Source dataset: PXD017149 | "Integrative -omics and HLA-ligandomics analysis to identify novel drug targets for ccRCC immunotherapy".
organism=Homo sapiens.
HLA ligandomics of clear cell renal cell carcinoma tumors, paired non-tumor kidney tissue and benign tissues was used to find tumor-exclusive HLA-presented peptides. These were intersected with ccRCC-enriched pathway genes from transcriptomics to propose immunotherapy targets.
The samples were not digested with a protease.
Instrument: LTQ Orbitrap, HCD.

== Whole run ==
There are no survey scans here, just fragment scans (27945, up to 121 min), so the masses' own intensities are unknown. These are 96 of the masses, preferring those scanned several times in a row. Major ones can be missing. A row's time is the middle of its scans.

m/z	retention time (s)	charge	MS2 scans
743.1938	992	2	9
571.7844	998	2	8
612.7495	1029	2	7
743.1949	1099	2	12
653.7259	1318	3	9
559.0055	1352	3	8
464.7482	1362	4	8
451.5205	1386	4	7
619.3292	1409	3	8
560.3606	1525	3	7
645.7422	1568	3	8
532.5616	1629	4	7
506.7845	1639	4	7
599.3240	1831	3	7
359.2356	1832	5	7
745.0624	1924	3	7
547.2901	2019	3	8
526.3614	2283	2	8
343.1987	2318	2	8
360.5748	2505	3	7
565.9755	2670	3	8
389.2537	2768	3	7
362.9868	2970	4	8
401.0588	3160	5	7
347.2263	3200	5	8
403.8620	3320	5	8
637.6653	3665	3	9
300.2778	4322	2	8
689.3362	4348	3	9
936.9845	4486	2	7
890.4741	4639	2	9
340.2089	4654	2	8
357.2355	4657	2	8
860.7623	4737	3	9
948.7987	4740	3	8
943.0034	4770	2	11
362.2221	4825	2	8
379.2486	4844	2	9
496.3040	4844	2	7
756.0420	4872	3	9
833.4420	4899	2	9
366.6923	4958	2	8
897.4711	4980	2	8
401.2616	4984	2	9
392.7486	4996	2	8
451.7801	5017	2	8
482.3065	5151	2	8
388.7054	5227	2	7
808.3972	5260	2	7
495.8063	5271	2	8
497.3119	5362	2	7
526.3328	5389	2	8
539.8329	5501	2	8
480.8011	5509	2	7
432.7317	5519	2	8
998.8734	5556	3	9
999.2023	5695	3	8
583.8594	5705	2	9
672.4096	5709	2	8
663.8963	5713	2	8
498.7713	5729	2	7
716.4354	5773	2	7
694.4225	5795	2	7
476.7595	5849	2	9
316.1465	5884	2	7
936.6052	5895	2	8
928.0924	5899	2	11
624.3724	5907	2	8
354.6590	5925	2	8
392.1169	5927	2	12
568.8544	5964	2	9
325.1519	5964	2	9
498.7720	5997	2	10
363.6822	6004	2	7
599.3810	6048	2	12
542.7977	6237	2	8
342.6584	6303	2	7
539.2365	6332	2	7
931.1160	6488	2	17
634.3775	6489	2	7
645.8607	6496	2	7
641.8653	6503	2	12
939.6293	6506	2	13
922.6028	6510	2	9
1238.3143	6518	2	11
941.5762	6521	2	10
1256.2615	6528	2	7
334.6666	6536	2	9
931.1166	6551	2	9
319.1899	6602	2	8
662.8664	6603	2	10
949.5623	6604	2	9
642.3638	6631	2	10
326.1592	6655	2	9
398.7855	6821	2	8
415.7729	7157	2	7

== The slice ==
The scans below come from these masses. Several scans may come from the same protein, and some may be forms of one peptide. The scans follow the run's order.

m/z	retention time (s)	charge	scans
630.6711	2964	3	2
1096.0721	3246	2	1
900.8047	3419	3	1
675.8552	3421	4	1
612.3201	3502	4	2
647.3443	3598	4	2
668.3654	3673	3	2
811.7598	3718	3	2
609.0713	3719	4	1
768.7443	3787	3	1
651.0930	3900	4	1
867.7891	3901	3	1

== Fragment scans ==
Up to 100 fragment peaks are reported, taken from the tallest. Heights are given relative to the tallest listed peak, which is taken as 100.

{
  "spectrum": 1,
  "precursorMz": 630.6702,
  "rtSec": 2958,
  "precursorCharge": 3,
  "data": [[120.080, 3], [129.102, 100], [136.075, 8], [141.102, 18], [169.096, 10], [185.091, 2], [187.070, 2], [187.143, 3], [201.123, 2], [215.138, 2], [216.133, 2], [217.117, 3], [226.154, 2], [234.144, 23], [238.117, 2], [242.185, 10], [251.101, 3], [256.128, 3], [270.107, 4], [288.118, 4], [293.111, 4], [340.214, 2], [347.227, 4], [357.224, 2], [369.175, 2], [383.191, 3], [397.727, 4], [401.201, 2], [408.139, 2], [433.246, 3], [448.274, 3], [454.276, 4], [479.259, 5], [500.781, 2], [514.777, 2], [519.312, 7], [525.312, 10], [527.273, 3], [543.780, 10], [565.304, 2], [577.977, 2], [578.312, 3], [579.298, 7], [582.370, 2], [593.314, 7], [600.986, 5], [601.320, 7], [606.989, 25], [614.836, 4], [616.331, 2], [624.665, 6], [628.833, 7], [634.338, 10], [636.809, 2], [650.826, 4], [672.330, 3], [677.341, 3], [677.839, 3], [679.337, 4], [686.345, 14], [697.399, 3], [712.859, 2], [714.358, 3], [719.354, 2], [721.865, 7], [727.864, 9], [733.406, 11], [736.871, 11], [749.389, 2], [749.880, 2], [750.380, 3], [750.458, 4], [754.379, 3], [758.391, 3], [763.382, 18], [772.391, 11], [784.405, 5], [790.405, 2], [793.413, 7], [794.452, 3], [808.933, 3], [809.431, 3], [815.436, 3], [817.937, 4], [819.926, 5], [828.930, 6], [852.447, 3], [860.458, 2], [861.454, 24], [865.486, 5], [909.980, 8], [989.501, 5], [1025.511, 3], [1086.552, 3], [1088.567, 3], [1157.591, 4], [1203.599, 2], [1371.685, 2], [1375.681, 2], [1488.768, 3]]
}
Interpreted peaks: 234.144 is y2 +KS, 347.227 is y3 +L, 448.274 is y4 +T, 519.312 is y5 +A, 634.338 is y6 +D, 733.406 is y7 +V, 1025.511 is y9 +YE, 817.937 is y14²⁺, 861.454 is y15²⁺ +S, 909.980 is y16²⁺ +P, 606.989 is y16³⁺, 169.096 is b2 +AP, 256.128 is b3 +S, 525.312 is b5 +LR, 750.458 is b7 +PK, 865.486 is b8 +D, 433.246 is b8²⁺, 514.777 is b9²⁺ +Y, 1157.591 is b10 +E, 579.298 is b10²⁺, 628.833 is b11²⁺ +V, 1371.685 is b12 +D, 686.345 is b12²⁺, 721.865 is b13²⁺ +A, 772.391 is b14²⁺ +T, 828.930 is b15²⁺ +L, 216.133 is y2-H2O, 217.117 is y2-NH3, 616.331 is y6-H2O, 808.933 is y14-H2O²⁺, 809.431 is y14-NH3²⁺, 852.447 is y15-H2O²⁺, 238.117 is b3-H2O, 677.341 is b12-H2O²⁺, 677.839 is b12-NH3²⁺, 712.859 is b13-H2O²⁺, 763.382 is b14-H2O²⁺, 819.926 is b15-H2O²⁺, 141.102 is a2, 624.665 is precursor-H2O³⁺, 185.091 is int PS, 187.070 is int DA, 187.143 is int TL-CO, 201.123 is int SL, 215.138 is int TL, 226.154 is int PK, 242.185 is int LK, 270.107 is int DAT-H2O, 288.118 is int DAT, 293.111 is int YE, 357.224 is int SLR, 401.201 is int DATL, 408.139 is int DYE, 454.276 is int PSLR, 136.075 is imm. Y
Rank 1: APSLRPKDYEVDATLKS
Estimated probability: 0.99
Source protein: Collagen alpha-2(I) chain (COL1A2, P08123)

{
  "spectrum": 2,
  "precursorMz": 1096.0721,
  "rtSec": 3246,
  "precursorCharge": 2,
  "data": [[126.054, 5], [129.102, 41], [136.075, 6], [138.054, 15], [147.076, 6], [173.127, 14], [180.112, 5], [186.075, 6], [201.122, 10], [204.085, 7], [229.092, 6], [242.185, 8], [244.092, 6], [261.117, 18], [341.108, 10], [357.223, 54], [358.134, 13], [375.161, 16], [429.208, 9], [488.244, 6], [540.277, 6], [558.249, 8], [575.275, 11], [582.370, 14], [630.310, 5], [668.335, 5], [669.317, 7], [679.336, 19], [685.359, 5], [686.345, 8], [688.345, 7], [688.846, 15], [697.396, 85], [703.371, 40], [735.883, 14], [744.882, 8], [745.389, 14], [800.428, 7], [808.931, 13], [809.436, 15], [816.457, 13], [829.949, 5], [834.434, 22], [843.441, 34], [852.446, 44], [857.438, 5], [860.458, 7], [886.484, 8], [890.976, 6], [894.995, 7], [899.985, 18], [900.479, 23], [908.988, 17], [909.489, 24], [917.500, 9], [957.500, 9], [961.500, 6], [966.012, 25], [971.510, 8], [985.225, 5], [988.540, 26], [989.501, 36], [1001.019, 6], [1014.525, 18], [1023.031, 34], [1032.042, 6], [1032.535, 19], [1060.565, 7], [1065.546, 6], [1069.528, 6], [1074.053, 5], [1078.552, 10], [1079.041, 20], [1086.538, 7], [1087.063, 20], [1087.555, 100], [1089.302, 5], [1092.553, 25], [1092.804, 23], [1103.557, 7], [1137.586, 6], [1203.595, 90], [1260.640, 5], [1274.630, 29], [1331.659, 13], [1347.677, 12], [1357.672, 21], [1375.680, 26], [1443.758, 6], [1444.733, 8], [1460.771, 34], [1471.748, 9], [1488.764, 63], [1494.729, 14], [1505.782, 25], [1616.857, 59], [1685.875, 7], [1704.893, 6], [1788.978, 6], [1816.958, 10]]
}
Interpreted peaks: 147.076 is y1 +Q, 261.117 is y2 +N, 375.161 is y3 +N, 488.244 is y4 +L, 575.275 is y5 +S, 703.371 is y6 +K, 816.457 is y7 +L, 917.500 is y8 +T, 988.540 is y9 +A, 1103.557 is y10 +D, 1494.729 is y13 +YEV, 201.122 is b2 +SL, 357.223 is b3 +R, 582.370 is b5 +PK, 697.396 is b6 +D, 860.458 is b7 +Y, 989.501 is b8 +E, 1203.595 is b10 +VD, 1274.630 is b11 +A, 1375.680 is b12 +T, 688.345 is b12²⁺, 1488.764 is b13 +L, 744.882 is b13²⁺, 1616.857 is b14 +K, 808.931 is b14²⁺, 852.446 is b15²⁺ +S, 1816.958 is b16 +L, 908.988 is b16²⁺, 966.012 is b17²⁺ +N, 1023.031 is b18²⁺ +N, 244.092 is y2-NH3, 358.134 is y3-NH3, 558.249 is y5-NH3, 685.359 is y6-H2O, 686.345 is y6-NH3, 900.479 is y8-NH3, 971.510 is y9-NH3, 1086.538 is y10-NH3, 1357.672 is b12-H2O, 679.336 is b12-H2O²⁺, 1471.748 is b13-NH3, 735.883 is b13-H2O²⁺, 1685.875 is b15-H2O, 899.985 is b16-H2O²⁺, 957.500 is b17-NH3²⁺, 1014.525 is b18-NH3²⁺, 173.127 is a2, 961.500 is a8, 1347.677 is a12, 1460.771 is a13, 1788.978 is a16, 1087.063 is precursor-H2O²⁺, 1087.555 is precursor-NH3²⁺, 229.092 is int NN, 242.185 is int LK, 429.208 is int SLNN, 136.075 is imm. Y, 745.389 is b13²⁺ iso1, 809.436 is b14²⁺ iso1, 909.489 is b16²⁺ iso1
Rank 1: SLRPKDYEVDATLKSLNNQ
Estimated probability: 0.99
Source protein: Collagen alpha-2(I) chain (COL1A2, P08123)

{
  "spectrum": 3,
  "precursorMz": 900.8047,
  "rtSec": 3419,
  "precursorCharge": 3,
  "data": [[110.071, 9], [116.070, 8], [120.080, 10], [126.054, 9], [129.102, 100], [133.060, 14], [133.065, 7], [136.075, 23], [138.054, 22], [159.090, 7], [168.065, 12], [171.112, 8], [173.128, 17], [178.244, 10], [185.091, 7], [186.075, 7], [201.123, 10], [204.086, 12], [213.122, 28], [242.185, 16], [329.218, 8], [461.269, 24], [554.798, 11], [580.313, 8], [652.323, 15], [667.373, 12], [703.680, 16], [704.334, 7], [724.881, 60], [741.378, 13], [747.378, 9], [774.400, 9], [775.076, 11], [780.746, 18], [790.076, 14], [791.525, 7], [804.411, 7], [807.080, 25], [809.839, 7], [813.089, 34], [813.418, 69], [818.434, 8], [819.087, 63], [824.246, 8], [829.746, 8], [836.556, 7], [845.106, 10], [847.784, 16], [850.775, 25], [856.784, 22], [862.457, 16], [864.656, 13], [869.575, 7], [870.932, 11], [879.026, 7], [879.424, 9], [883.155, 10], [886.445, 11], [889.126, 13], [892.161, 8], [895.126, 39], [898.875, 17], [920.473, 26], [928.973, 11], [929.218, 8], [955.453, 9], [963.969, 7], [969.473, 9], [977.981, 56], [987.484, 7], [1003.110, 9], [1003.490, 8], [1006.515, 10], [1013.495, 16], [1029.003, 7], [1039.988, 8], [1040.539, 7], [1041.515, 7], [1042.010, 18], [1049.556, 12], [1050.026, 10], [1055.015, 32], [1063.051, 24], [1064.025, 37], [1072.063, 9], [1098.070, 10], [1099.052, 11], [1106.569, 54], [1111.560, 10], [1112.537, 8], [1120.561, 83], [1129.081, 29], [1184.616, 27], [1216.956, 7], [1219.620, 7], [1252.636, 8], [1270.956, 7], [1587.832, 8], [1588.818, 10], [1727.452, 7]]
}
Interpreted peaks: 133.060 is y1 +N, 461.269 is y4 +KSL, 1252.636 is y11, 862.457 is y23³⁺, 554.798 is b10²⁺, 667.373 is b12²⁺ +PK, 724.881 is b13²⁺ +D, 870.932 is b15²⁺ +YE, 920.473 is b16²⁺ +V, 977.981 is b17²⁺ +D, 1013.495 is b18²⁺ +A, 1064.025 is b19²⁺ +T, 1120.561 is b20²⁺ +L, 1184.616 is b21²⁺ +K, 969.473 is b17-NH3²⁺, 1055.015 is b19-H2O²⁺, 1111.560 is b20-H2O²⁺, 1219.620 is b22-NH3²⁺, 895.126 is precursor-NH3³⁺, 329.218 is int LKS, 136.075 is imm. Y
Rank 1: DQPRSAPSLRPKDYEVDATLKSLN
Estimated probability: 0.90
Source protein: Collagen alpha-2(I) chain (COL1A2, P08123)

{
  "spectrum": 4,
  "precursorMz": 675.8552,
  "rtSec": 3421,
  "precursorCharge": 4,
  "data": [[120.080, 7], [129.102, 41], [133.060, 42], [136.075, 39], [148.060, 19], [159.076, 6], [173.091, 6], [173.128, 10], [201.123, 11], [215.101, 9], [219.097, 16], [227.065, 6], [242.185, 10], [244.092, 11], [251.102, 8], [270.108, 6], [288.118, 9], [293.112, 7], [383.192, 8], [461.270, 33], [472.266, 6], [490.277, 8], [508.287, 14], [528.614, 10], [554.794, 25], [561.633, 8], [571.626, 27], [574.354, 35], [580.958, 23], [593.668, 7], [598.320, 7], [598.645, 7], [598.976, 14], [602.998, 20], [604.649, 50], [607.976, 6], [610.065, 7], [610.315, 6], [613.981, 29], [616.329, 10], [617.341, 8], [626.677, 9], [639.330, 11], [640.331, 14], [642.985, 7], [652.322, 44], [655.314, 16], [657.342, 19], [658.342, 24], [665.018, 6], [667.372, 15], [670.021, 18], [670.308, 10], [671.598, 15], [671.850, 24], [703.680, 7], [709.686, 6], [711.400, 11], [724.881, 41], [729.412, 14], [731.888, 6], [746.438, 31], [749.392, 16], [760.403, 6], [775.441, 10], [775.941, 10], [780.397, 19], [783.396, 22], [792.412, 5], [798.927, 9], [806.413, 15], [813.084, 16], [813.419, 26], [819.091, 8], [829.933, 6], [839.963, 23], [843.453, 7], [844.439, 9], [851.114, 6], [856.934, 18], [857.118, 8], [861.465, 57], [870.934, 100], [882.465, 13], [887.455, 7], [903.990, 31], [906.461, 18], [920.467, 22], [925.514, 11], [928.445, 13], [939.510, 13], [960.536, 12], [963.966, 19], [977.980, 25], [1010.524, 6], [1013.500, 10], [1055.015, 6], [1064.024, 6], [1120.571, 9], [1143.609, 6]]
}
The same neutral mass as scan 3, in a different charge state and at about the same time. Recurring here: that scan's b15²⁺, b16²⁺, b17²⁺, b18²⁺, b19²⁺, b20²⁺, y1 and y4.
Interpreted peaks: 133.060 is y1 +N, 461.270 is y4 +KSL, 574.354 is y5 +L, 746.438 is y7 +AT, 861.465 is y8 +D, 960.536 is y9 +V, 244.092 is b2 +DQ, 655.314 is b6, 554.794 is b10²⁺, 667.372 is b12²⁺ +PK, 724.881 is b13²⁺ +D, 806.413 is b14²⁺ +Y, 870.934 is b15²⁺ +E, 580.958 is b15³⁺, 920.467 is b16²⁺ +V, 613.981 is b16³⁺, 977.980 is b17²⁺ +D, 652.322 is b17³⁺, 1013.500 is b18²⁺ +A, 1064.024 is b19²⁺ +T, 709.686 is b19³⁺, 1120.571 is b20²⁺ +L, 819.091 is b22³⁺ +KS, 729.412 is y7-NH3, 843.453 is y8-H2O, 844.439 is y8-NH3, 227.065 is b2-NH3, 1055.015 is b19-H2O²⁺, 671.598 is precursor-NH3⁴⁺, 159.076 is int SA, 173.091 is int AT, 173.128 is int SL-CO, 201.123 is int SL, 215.101 is int VD, 242.185 is int LK, 270.108 is int DAT-H2O, 288.118 is int DAT, 293.112 is int YE, 136.075 is imm. Y, 671.850 is precursor-NH3⁴⁺ iso1
Rank 1: DQPRSAPSLRPKDYEVDATLKSLN
Estimated probability: 0.99
Source protein: Collagen alpha-2(I) chain (COL1A2, P08123)

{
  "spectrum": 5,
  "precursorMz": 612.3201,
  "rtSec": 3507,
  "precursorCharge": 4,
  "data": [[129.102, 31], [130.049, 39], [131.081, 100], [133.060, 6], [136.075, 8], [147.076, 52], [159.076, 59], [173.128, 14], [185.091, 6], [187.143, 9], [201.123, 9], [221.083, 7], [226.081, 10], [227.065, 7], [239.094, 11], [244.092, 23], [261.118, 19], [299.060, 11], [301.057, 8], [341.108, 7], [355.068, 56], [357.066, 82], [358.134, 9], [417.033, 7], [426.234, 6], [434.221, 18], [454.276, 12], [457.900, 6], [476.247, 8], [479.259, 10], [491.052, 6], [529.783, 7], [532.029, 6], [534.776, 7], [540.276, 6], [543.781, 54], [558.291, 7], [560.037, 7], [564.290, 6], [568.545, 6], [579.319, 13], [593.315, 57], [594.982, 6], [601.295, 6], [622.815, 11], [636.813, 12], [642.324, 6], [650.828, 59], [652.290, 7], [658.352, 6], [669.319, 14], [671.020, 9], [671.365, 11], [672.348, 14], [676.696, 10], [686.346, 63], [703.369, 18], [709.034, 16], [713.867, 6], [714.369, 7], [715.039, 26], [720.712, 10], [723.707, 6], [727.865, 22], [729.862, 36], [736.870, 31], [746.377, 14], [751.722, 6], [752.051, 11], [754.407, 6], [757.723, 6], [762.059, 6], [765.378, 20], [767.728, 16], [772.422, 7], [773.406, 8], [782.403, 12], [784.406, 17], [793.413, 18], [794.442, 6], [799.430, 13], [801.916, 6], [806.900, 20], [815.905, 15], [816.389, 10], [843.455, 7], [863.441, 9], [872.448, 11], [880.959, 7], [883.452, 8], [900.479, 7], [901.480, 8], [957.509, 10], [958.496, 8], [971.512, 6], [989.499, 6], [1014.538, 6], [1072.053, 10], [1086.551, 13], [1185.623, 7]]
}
Relative to scan 2, the neutral mass is about 255.12 Da heavier. Shared peaks include scan 2's y1, y2 and y6. Shifted by that mass, divided by the ion's charge: that scan's b12²⁺ to 815.905 (b15²⁺ here), b13²⁺ to 872.448 (b16²⁺ here).
Interpreted peaks: 147.076 is y1 +Q, 261.118 is y2 +N, 703.369 is y6, 159.076 is b2 +SA, 558.291 is b10²⁺, 622.815 is b11²⁺ +E, 672.348 is b12²⁺ +V, 729.862 is b13²⁺ +D, 765.378 is b14²⁺ +A, 815.905 is b15²⁺ +T, 872.448 is b16²⁺ +L, 130.049 is y1-NH3, 244.092 is y2-NH3, 358.134 is y3-NH3, 686.346 is y6-NH3, 799.430 is y7-NH3, 900.479 is y8-NH3, 971.512 is y9-NH3, 806.900 is b15-H2O²⁺, 863.441 is b16-H2O²⁺, 131.081 is a2, 173.128 is int SL-CO, 185.091 is int PS, 201.123 is int SL, 454.276 is int PSLR, 136.075 is imm. Y, 901.480 is y8-NH3 iso1
Rank 1: SAPSLRPKDYEVDATLKSLNNQ
Estimated probability: 0.90
Source protein: Collagen alpha-2(I) chain (COL1A2, P08123)

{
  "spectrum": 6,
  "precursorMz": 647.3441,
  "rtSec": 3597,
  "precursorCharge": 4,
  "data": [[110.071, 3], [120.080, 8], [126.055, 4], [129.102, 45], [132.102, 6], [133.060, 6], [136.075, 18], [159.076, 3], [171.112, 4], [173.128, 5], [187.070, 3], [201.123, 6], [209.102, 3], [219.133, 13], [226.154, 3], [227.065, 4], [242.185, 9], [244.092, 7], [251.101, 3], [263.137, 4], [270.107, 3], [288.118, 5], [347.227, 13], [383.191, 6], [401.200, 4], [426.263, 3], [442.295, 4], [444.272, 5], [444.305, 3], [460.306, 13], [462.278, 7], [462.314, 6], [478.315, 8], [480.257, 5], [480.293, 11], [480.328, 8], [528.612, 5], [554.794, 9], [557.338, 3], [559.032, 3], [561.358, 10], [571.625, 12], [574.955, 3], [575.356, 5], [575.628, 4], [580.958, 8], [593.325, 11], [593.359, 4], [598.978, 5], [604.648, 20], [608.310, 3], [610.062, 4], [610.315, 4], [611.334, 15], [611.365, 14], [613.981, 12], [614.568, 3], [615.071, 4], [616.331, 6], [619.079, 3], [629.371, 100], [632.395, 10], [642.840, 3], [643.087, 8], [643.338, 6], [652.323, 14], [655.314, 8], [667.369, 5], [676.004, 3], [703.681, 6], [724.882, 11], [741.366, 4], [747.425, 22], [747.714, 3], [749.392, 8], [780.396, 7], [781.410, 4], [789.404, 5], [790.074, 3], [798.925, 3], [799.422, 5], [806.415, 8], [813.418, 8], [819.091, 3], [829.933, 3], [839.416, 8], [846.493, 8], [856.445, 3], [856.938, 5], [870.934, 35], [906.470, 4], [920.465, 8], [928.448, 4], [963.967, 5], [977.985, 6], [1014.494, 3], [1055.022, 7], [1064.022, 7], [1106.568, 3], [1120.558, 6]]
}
Against scan 4, the neutral mass is about 114.04 Da lighter. Recurring here: scan 4's b15³⁺, b16²⁺, b16³⁺, b17²⁺, b17³⁺, b19²⁺, b20²⁺ and b22³⁺. Moved by the same mass: that scan's y4 to 347.227 (y3 here), y5 to 460.306 (y4 here), y7 to 632.395 (y6 here), y8 to 747.425 (y7 here), y9 to 846.493 (y8 here).
Interpreted peaks: 132.102 is y1 +L, 219.133 is y2 +S, 347.227 is y3 +K, 460.306 is y4 +L, 561.358 is y5 +T, 632.395 is y6 +A, 747.425 is y7 +D, 846.493 is y8 +V, 244.092 is b2 +DQ, 655.314 is b6, 554.794 is b10²⁺, 667.369 is b12²⁺ +PK, 724.882 is b13²⁺ +D, 806.415 is b14²⁺ +Y, 870.934 is b15²⁺ +E, 580.958 is b15³⁺, 920.465 is b16²⁺ +V, 613.981 is b16³⁺, 977.985 is b17²⁺ +D, 652.323 is b17³⁺, 676.004 is b18³⁺ +A, 1064.022 is b19²⁺ +T, 1120.558 is b20²⁺ +L, 790.074 is b21³⁺ +K, 819.091 is b22³⁺ +S, 201.123 is y2-H2O, 227.065 is b2-NH3, 1055.022 is b19-H2O²⁺, 642.840 is precursor-H2O⁴⁺, 643.087 is precursor-NH3⁴⁺, 270.107 is int DAT-H2O, 288.118 is int DAT, 401.200 is int DATL, 136.075 is imm. Y, 643.338 is precursor-NH3⁴⁺ iso1
Rank 1: DQPRSAPSLRPKDYEVDATLKSL
Estimated probability: 0.99
Source protein: Collagen alpha-2(I) chain (COL1A2, P08123)

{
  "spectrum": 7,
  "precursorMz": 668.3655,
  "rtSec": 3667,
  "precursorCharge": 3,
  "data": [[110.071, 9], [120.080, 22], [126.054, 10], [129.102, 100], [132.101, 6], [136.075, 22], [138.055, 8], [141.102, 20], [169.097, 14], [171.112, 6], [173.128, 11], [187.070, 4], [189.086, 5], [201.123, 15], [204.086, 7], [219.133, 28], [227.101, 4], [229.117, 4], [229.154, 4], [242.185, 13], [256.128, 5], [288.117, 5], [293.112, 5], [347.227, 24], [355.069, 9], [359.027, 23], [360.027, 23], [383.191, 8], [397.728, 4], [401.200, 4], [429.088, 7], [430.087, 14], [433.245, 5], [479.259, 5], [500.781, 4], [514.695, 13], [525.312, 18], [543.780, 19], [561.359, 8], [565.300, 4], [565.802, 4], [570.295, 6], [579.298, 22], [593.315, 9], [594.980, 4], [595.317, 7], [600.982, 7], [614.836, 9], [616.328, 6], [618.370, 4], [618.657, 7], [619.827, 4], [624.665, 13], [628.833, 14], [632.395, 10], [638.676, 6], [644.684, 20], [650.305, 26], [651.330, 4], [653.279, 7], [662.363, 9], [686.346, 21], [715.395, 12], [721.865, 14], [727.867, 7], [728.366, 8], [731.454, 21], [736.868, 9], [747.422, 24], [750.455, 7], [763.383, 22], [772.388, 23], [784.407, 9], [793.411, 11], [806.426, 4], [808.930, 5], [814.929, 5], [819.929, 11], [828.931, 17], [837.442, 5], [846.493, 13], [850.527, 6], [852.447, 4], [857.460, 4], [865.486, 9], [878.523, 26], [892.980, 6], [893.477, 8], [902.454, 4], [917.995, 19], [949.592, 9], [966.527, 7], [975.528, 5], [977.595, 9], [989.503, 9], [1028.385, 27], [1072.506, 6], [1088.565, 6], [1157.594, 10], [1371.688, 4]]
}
Relative to scan 1, this peptide measures about 113.09 Da heavier. Recurring here: that scan's b10, b10²⁺, b11²⁺, b12, b12²⁺, b13²⁺, b14²⁺ and b15²⁺. Moved by the same mass: scan 1's y2 to 347.227 (y3 here), y4 to 561.359 (y5 here), y5 to 632.395 (y6 here), y6 to 747.422 (y7 here), y7 to 846.493 (y8 here).
Interpreted peaks: 132.101 is y1 +L, 219.133 is y2 +S, 347.227 is y3 +K, 561.359 is y5 +TL, 632.395 is y6 +A, 747.422 is y7 +D, 846.493 is y8 +V, 975.528 is y9 +E, 917.995 is y16²⁺, 966.527 is y17²⁺ +P, 644.684 is y17³⁺, 169.097 is b2 +AP, 256.128 is b3 +S, 525.312 is b5 +LR, 750.455 is b7 +PK, 865.486 is b8 +D, 433.245 is b8²⁺, 1157.594 is b10 +YE, 579.298 is b10²⁺, 628.833 is b11²⁺ +V, 1371.688 is b12 +D, 686.346 is b12²⁺, 721.865 is b13²⁺ +A, 772.388 is b14²⁺ +T, 828.931 is b15²⁺ +L, 892.980 is b16²⁺ +K, 201.123 is y2-H2O, 808.930 is y14-H2O²⁺, 570.295 is b10-H2O²⁺, 619.827 is b11-H2O²⁺, 763.383 is b14-H2O²⁺, 819.929 is b15-H2O²⁺, 141.102 is a2, 662.363 is precursor-H2O³⁺, 288.117 is int DAT, 401.200 is int DATL, 136.075 is imm. Y, 893.477 is b16²⁺ iso1
Rank 1: APSLRPKDYEVDATLKSL
Estimated probability: 0.99
Source protein: Collagen alpha-2(I) chain (COL1A2, P08123)
Probably co-isolated: RPIPPGLFVPECDAHGHY, 3+, precursor 669.00. Ions: 618.370 is b6, 731.454 is b7, 878.523 is b8, 977.595 is b9, 1028.385 is y9

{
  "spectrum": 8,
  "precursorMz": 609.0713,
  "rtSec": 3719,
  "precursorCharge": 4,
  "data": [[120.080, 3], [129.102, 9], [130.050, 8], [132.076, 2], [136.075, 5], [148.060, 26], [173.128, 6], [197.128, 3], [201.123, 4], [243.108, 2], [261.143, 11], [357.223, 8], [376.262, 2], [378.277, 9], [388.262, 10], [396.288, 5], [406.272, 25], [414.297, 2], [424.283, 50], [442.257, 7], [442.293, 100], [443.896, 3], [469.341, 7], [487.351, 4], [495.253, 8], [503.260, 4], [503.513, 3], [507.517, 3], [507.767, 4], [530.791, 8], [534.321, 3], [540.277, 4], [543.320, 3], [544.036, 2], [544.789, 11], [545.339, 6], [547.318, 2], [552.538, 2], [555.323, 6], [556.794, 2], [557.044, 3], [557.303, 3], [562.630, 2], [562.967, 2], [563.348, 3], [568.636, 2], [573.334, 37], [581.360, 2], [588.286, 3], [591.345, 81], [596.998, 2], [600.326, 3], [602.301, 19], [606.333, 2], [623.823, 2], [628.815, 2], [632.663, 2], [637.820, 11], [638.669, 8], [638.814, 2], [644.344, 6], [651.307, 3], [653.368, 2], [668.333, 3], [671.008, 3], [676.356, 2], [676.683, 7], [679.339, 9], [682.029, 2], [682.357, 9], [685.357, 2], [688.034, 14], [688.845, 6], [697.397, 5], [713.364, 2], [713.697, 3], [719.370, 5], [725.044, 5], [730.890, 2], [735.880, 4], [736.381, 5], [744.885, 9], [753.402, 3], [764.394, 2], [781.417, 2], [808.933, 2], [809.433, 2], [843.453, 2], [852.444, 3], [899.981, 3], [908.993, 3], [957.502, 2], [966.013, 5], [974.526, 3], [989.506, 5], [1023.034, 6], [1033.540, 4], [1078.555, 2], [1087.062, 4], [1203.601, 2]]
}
Relative to scan 2, the neutral mass is about 242.13 Da heavier. The peaks in common include scan 2's b8, b10, b13²⁺, b14²⁺, b15²⁺, b16²⁺, b17²⁺ and b18²⁺.
Interpreted peaks: 148.060 is y1 +E, 261.143 is y2 +I, 201.123 is b2 +SL, 357.223 is b3 +R, 697.397 is b6 +PKD, 989.506 is b8 +YE, 495.253 is b8²⁺, 544.789 is b9²⁺ +V, 1203.601 is b10 +D, 602.301 is b10²⁺, 637.820 is b11²⁺ +A, 744.885 is b13²⁺ +TL, 808.933 is b14²⁺ +K, 852.444 is b15²⁺ +S, 568.636 is b15³⁺, 908.993 is b16²⁺ +L, 606.333 is b16³⁺, 966.013 is b17²⁺ +N, 644.344 is b17³⁺, 1023.034 is b18²⁺ +N, 682.357 is b18³⁺, 1087.062 is b19²⁺ +Q, 725.044 is b19³⁺, 130.050 is y1-H2O, 628.815 is b11-H2O²⁺, 679.339 is b12-H2O²⁺, 735.880 is b13-H2O²⁺, 899.981 is b16-H2O²⁺, 957.502 is b17-NH3²⁺, 1078.555 is b19-NH3²⁺, 173.128 is a2, 136.075 is imm. Y, 736.381 is b13-H2O²⁺ iso1, 809.433 is b14²⁺ iso1
Rank 1: SLRPKDYEVDATLKSLNNQIE
Estimated probability: 0.99
Source protein: Collagen alpha-2(I) chain (COL1A2, P08123)

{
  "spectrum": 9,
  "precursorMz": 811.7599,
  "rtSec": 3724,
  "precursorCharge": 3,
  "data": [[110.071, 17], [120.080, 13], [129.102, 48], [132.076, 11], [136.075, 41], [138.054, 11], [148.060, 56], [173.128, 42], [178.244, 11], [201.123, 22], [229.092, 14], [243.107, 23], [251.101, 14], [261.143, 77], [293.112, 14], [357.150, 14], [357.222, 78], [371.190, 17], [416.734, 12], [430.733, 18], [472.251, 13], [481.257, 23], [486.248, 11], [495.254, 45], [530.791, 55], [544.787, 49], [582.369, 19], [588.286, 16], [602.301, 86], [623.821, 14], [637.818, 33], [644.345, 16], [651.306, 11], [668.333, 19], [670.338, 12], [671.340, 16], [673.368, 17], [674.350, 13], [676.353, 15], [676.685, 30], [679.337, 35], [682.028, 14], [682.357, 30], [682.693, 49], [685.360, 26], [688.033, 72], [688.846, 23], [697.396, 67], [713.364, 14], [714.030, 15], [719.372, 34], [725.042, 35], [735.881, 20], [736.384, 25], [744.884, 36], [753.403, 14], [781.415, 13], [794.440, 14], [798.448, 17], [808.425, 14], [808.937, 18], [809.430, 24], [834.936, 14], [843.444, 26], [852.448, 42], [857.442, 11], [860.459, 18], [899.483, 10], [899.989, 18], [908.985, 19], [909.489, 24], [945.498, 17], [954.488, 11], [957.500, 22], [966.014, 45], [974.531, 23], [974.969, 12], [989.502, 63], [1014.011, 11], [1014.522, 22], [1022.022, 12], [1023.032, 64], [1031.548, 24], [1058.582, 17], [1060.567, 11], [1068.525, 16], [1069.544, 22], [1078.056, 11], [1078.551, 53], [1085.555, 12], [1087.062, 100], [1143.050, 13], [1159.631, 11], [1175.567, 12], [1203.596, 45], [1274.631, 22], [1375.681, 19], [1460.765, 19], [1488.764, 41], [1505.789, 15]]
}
Same neutral mass as scan 8, in a different charge state and at about the same time. The peaks in common include that scan's b14²⁺, b15²⁺, b16²⁺, b17²⁺, b18²⁺, b19²⁺, y1 and y2.
Interpreted peaks: 148.060 is y1 +E, 261.143 is y2 +I, 945.498 is y8, 1058.582 is y9 +L, 1159.631 is y10 +T, 201.123 is b2 +SL, 357.222 is b3 +R, 582.369 is b5 +PK, 697.396 is b6 +D, 860.459 is b7 +Y, 430.733 is b7²⁺, 989.502 is b8 +E, 495.254 is b8²⁺, 544.787 is b9²⁺ +V, 1203.596 is b10 +D, 602.301 is b10²⁺, 1274.631 is b11 +A, 637.818 is b11²⁺, 1375.681 is b12 +T, 1488.764 is b13 +L, 744.884 is b13²⁺, 808.937 is b14²⁺ +K, 852.448 is b15²⁺ +S, 908.985 is b16²⁺ +L, 966.014 is b17²⁺ +N, 1023.032 is b18²⁺ +N, 1087.062 is b19²⁺ +Q, 371.190 is y3-H2O, 486.248 is b8-H2O²⁺, 679.337 is b12-H2O²⁺, 735.881 is b13-H2O²⁺, 899.989 is b16-H2O²⁺, 957.500 is b17-NH3²⁺, 1014.522 is b18-NH3²⁺, 1078.056 is b19-H2O²⁺, 1078.551 is b19-NH3²⁺, 173.128 is a2, 1460.765 is a13, 229.092 is int NN, 243.107 is int NQ, 293.112 is int YE, 357.150 is int NNQ, 136.075 is imm. Y, 736.384 is b13-H2O²⁺ iso1, 909.489 is b16²⁺ iso1
Rank 1: SLRPKDYEVDATLKSLNNQIE
Estimated probability: 0.99
Source protein: Collagen alpha-2(I) chain (COL1A2, P08123)

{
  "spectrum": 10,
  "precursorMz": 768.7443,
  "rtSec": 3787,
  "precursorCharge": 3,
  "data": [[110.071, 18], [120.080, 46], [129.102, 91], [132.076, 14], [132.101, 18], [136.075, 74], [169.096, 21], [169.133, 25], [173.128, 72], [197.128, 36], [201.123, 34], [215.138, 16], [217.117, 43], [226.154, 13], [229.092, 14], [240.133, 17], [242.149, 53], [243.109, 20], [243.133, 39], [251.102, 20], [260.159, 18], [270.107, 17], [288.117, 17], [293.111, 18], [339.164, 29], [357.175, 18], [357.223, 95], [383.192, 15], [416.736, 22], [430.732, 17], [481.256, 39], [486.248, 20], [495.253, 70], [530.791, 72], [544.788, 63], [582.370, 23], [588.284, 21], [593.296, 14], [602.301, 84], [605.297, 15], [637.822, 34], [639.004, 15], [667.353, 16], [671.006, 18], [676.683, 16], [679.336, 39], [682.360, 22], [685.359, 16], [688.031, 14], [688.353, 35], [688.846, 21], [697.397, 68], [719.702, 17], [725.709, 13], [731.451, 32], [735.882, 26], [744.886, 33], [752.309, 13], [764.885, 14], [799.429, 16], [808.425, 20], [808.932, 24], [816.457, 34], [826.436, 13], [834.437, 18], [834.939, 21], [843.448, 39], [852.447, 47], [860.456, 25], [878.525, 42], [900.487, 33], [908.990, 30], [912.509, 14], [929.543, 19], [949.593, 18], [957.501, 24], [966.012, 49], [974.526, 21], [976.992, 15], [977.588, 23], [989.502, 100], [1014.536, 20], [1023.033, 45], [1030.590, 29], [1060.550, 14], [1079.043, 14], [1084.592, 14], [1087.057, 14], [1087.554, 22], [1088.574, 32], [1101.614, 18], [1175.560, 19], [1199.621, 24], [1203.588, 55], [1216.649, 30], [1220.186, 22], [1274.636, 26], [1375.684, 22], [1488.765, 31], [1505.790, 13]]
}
Against scan 2, the neutral mass is about 113.08 Da heavier. Recurring here: scan 2's b12, b13, b13²⁺, b14²⁺, b15²⁺, b16²⁺, b17²⁺ and b18²⁺. Shifted by that mass: scan 2's y1 to 260.159 (y2 here), y5 to 688.353 (y6 here), y6 to 816.457 (y7 here), y7 to 929.543 (y8 here), y8 to 1030.590 (y9 here).
Interpreted peaks: 132.101 is y1 +I, 260.159 is y2 +Q, 688.353 is y6, 816.457 is y7 +K, 929.543 is y8 +L, 1030.590 is y9 +T, 1101.614 is y10 +A, 1216.649 is y11 +D, 201.123 is b2 +SL, 357.223 is b3 +R, 582.370 is b5 +PK, 697.397 is b6 +D, 860.456 is b7 +Y, 430.732 is b7²⁺, 989.502 is b8 +E, 495.253 is b8²⁺, 1088.574 is b9 +V, 544.788 is b9²⁺, 1203.588 is b10 +D, 602.301 is b10²⁺, 1274.636 is b11 +A, 637.822 is b11²⁺, 1375.684 is b12 +T, 1488.765 is b13 +L, 744.886 is b13²⁺, 808.932 is b14²⁺ +K, 852.447 is b15²⁺ +S, 908.990 is b16²⁺ +L, 966.012 is b17²⁺ +N, 1023.033 is b18²⁺ +N, 1087.057 is b19²⁺ +Q, 242.149 is y2-H2O, 243.133 is y2-NH3, 357.175 is y3-NH3, 799.429 is y7-NH3, 912.509 is y8-NH3, 1084.592 is y10-NH3, 1199.621 is y11-NH3, 486.248 is b8-H2O²⁺, 593.296 is b10-H2O²⁺, 679.336 is b12-H2O²⁺, 735.882 is b13-H2O²⁺, 900.487 is b16-NH3²⁺, 957.501 is b17-NH3²⁺, 173.128 is a2, 197.128 is int TL-H2O, 215.138 is int TL, 226.154 is int PK, 229.092 is int NN, 243.109 is int NQ, 270.107 is int DAT-H2O, 288.117 is int DAT, 293.111 is int YE, 136.075 is imm. Y, 1087.554 is b19²⁺ iso1
Rank 1: SLRPKDYEVDATLKSLNNQI
Estimated probability: 0.99
Source protein: Collagen alpha-2(I) chain (COL1A2, P08123)

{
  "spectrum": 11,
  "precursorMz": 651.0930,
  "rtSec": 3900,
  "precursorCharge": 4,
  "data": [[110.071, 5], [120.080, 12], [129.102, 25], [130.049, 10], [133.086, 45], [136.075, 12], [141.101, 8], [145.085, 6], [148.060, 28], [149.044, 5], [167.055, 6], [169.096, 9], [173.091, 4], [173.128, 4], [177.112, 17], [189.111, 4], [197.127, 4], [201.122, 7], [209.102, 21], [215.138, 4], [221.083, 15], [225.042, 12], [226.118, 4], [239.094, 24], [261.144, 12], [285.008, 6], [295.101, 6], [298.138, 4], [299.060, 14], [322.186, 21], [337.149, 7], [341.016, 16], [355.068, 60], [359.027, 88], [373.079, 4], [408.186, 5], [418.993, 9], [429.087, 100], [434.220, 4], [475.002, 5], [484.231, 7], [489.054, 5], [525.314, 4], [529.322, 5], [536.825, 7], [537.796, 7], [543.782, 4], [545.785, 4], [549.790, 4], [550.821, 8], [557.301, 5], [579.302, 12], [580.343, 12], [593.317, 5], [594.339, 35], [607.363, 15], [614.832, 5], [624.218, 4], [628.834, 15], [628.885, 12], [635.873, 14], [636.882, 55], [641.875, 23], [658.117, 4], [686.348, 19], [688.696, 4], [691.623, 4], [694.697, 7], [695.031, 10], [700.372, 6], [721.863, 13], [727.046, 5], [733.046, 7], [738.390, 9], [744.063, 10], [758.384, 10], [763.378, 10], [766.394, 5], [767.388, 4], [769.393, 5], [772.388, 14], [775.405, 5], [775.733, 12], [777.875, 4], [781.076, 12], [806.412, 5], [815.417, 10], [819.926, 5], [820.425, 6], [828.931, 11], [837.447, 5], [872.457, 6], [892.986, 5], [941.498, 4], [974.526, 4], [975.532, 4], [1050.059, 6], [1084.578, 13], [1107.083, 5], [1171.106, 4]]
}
Relative to scan 9, the neutral mass is about 168.09 Da heavier. The peaks in common include scan 9's y1 and y2. Moved by the same mass, divided by the ion's charge: that scan's b3 to 525.314 (b5 here), b8²⁺ to 579.302 (b10²⁺ here), b9²⁺ to 628.834 (b11²⁺ here), b10²⁺ to 686.348 (b12²⁺ here), b11²⁺ to 721.863 (b13²⁺ here).
Interpreted peaks: 148.060 is y1 +E, 261.144 is y2 +I, 169.096 is b2 +AP, 525.314 is b5 +SLR, 579.302 is b10²⁺, 628.834 is b11²⁺ +V, 686.348 is b12²⁺ +D, 721.863 is b13²⁺ +A, 772.388 is b14²⁺ +T, 828.931 is b15²⁺ +L, 892.986 is b16²⁺ +K, 1050.059 is b19²⁺ +SLN, 700.372 is b19³⁺, 1107.083 is b20²⁺ +N, 738.390 is b20³⁺, 1171.106 is b21²⁺ +Q, 781.076 is b21³⁺, 130.049 is y1-H2O, 763.378 is b14-H2O²⁺, 819.926 is b15-H2O²⁺, 820.425 is b15-NH3²⁺, 141.101 is a2, 136.075 is imm. Y
Rank 1: APSLRPKDYEVDATLKSLNNQIE
Estimated probability: 0.99
Source protein: Collagen alpha-2(I) chain (COL1A2, P08123)

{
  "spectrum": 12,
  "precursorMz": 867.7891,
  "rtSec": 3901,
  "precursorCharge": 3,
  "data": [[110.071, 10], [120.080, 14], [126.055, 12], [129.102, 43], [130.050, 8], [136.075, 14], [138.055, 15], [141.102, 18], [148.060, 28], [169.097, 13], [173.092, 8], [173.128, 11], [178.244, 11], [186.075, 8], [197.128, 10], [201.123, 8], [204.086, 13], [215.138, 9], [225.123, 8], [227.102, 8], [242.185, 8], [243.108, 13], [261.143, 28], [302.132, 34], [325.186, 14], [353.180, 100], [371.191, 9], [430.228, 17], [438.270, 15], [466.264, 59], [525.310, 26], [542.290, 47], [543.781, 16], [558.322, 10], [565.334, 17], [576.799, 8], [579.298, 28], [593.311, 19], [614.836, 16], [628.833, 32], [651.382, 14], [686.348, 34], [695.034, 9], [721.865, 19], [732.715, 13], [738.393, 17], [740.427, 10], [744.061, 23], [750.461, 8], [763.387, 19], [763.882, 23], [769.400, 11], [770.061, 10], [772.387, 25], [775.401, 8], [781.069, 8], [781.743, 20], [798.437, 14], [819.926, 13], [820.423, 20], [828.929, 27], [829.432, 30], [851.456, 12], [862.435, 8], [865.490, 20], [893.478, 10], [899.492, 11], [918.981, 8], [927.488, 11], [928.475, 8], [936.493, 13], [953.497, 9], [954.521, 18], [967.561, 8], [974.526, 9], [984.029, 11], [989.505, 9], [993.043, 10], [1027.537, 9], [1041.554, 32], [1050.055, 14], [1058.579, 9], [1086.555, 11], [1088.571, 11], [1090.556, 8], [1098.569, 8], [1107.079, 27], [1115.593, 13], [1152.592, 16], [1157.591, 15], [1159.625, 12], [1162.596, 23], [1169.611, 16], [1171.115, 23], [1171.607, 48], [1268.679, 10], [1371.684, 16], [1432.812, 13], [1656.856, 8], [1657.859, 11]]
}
The same neutral mass as scan 11, at another charge and at about the same time. The peaks in common include scan 11's b13²⁺, b14²⁺, b15²⁺, b19²⁺, b20²⁺, b21²⁺, y1 and y2.
Interpreted peaks: 148.060 is y1 +E, 261.143 is y2 +I, 1058.579 is y9, 1159.625 is y10 +T, 169.097 is b2 +AP, 525.310 is b5 +SLR, 750.461 is b7 +PK, 865.490 is b8 +D, 1157.591 is b10 +YE, 579.298 is b10²⁺, 628.833 is b11²⁺ +V, 1371.684 is b12 +D, 686.348 is b12²⁺, 721.865 is b13²⁺ +A, 772.387 is b14²⁺ +T, 1656.856 is b15 +L, 828.929 is b15²⁺, 936.493 is b17²⁺ +KS, 993.043 is b18²⁺ +L, 1050.055 is b19²⁺ +N, 1107.079 is b20²⁺ +N, 1171.115 is b21²⁺ +Q, 130.050 is y1-H2O, 371.191 is y3-H2O, 927.488 is y8-H2O, 928.475 is y8-NH3, 1041.554 is y9-NH3, 763.387 is b14-H2O²⁺, 763.882 is b14-NH3²⁺, 819.926 is b15-H2O²⁺, 820.423 is b15-NH3²⁺, 984.029 is b18-H2O²⁺, 1098.569 is b20-NH3²⁺, 1162.596 is b21-NH3²⁺, 141.102 is a2, 136.075 is imm. Y, 829.432 is b15²⁺ iso1, 1657.859 is b15 iso1
Rank 1: APSLRPKDYEVDATLKSLNNQIE
Estimated probability: 0.99
Source protein: Collagen alpha-2(I) chain (COL1A2, P08123)

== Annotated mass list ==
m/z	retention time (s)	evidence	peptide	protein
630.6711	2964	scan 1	APSLRPKDYEVDATLKS	COL1A2
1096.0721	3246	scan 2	SLRPKDYEVDATLKSLNNQ	COL1A2
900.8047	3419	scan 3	DQPRSAPSLRPKDYEVDATLKSLN	COL1A2
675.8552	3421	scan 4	DQPRSAPSLRPKDYEVDATLKSLN	COL1A2
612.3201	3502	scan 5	SAPSLRPKDYEVDATLKSLNNQ	COL1A2
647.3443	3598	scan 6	DQPRSAPSLRPKDYEVDATLKSL	COL1A2
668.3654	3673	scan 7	APSLRPKDYEVDATLKSL	COL1A2
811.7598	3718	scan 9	SLRPKDYEVDATLKSLNNQIE	COL1A2
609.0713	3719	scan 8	SLRPKDYEVDATLKSLNNQIE	COL1A2
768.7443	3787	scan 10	SLRPKDYEVDATLKSLNNQI	COL1A2
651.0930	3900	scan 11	APSLRPKDYEVDATLKSLNNQIE	COL1A2
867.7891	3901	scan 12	APSLRPKDYEVDATLKSLNNQIE	COL1A2

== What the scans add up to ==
- Scans 1, 2, 3, 4, 5, 6, 7, 8, 9, 10, 11 and 12: 9 peptides of Collagen alpha-2(I) chain (COL1A2, P08123). These scans cover residues 1120-1147 of its 1366 residues.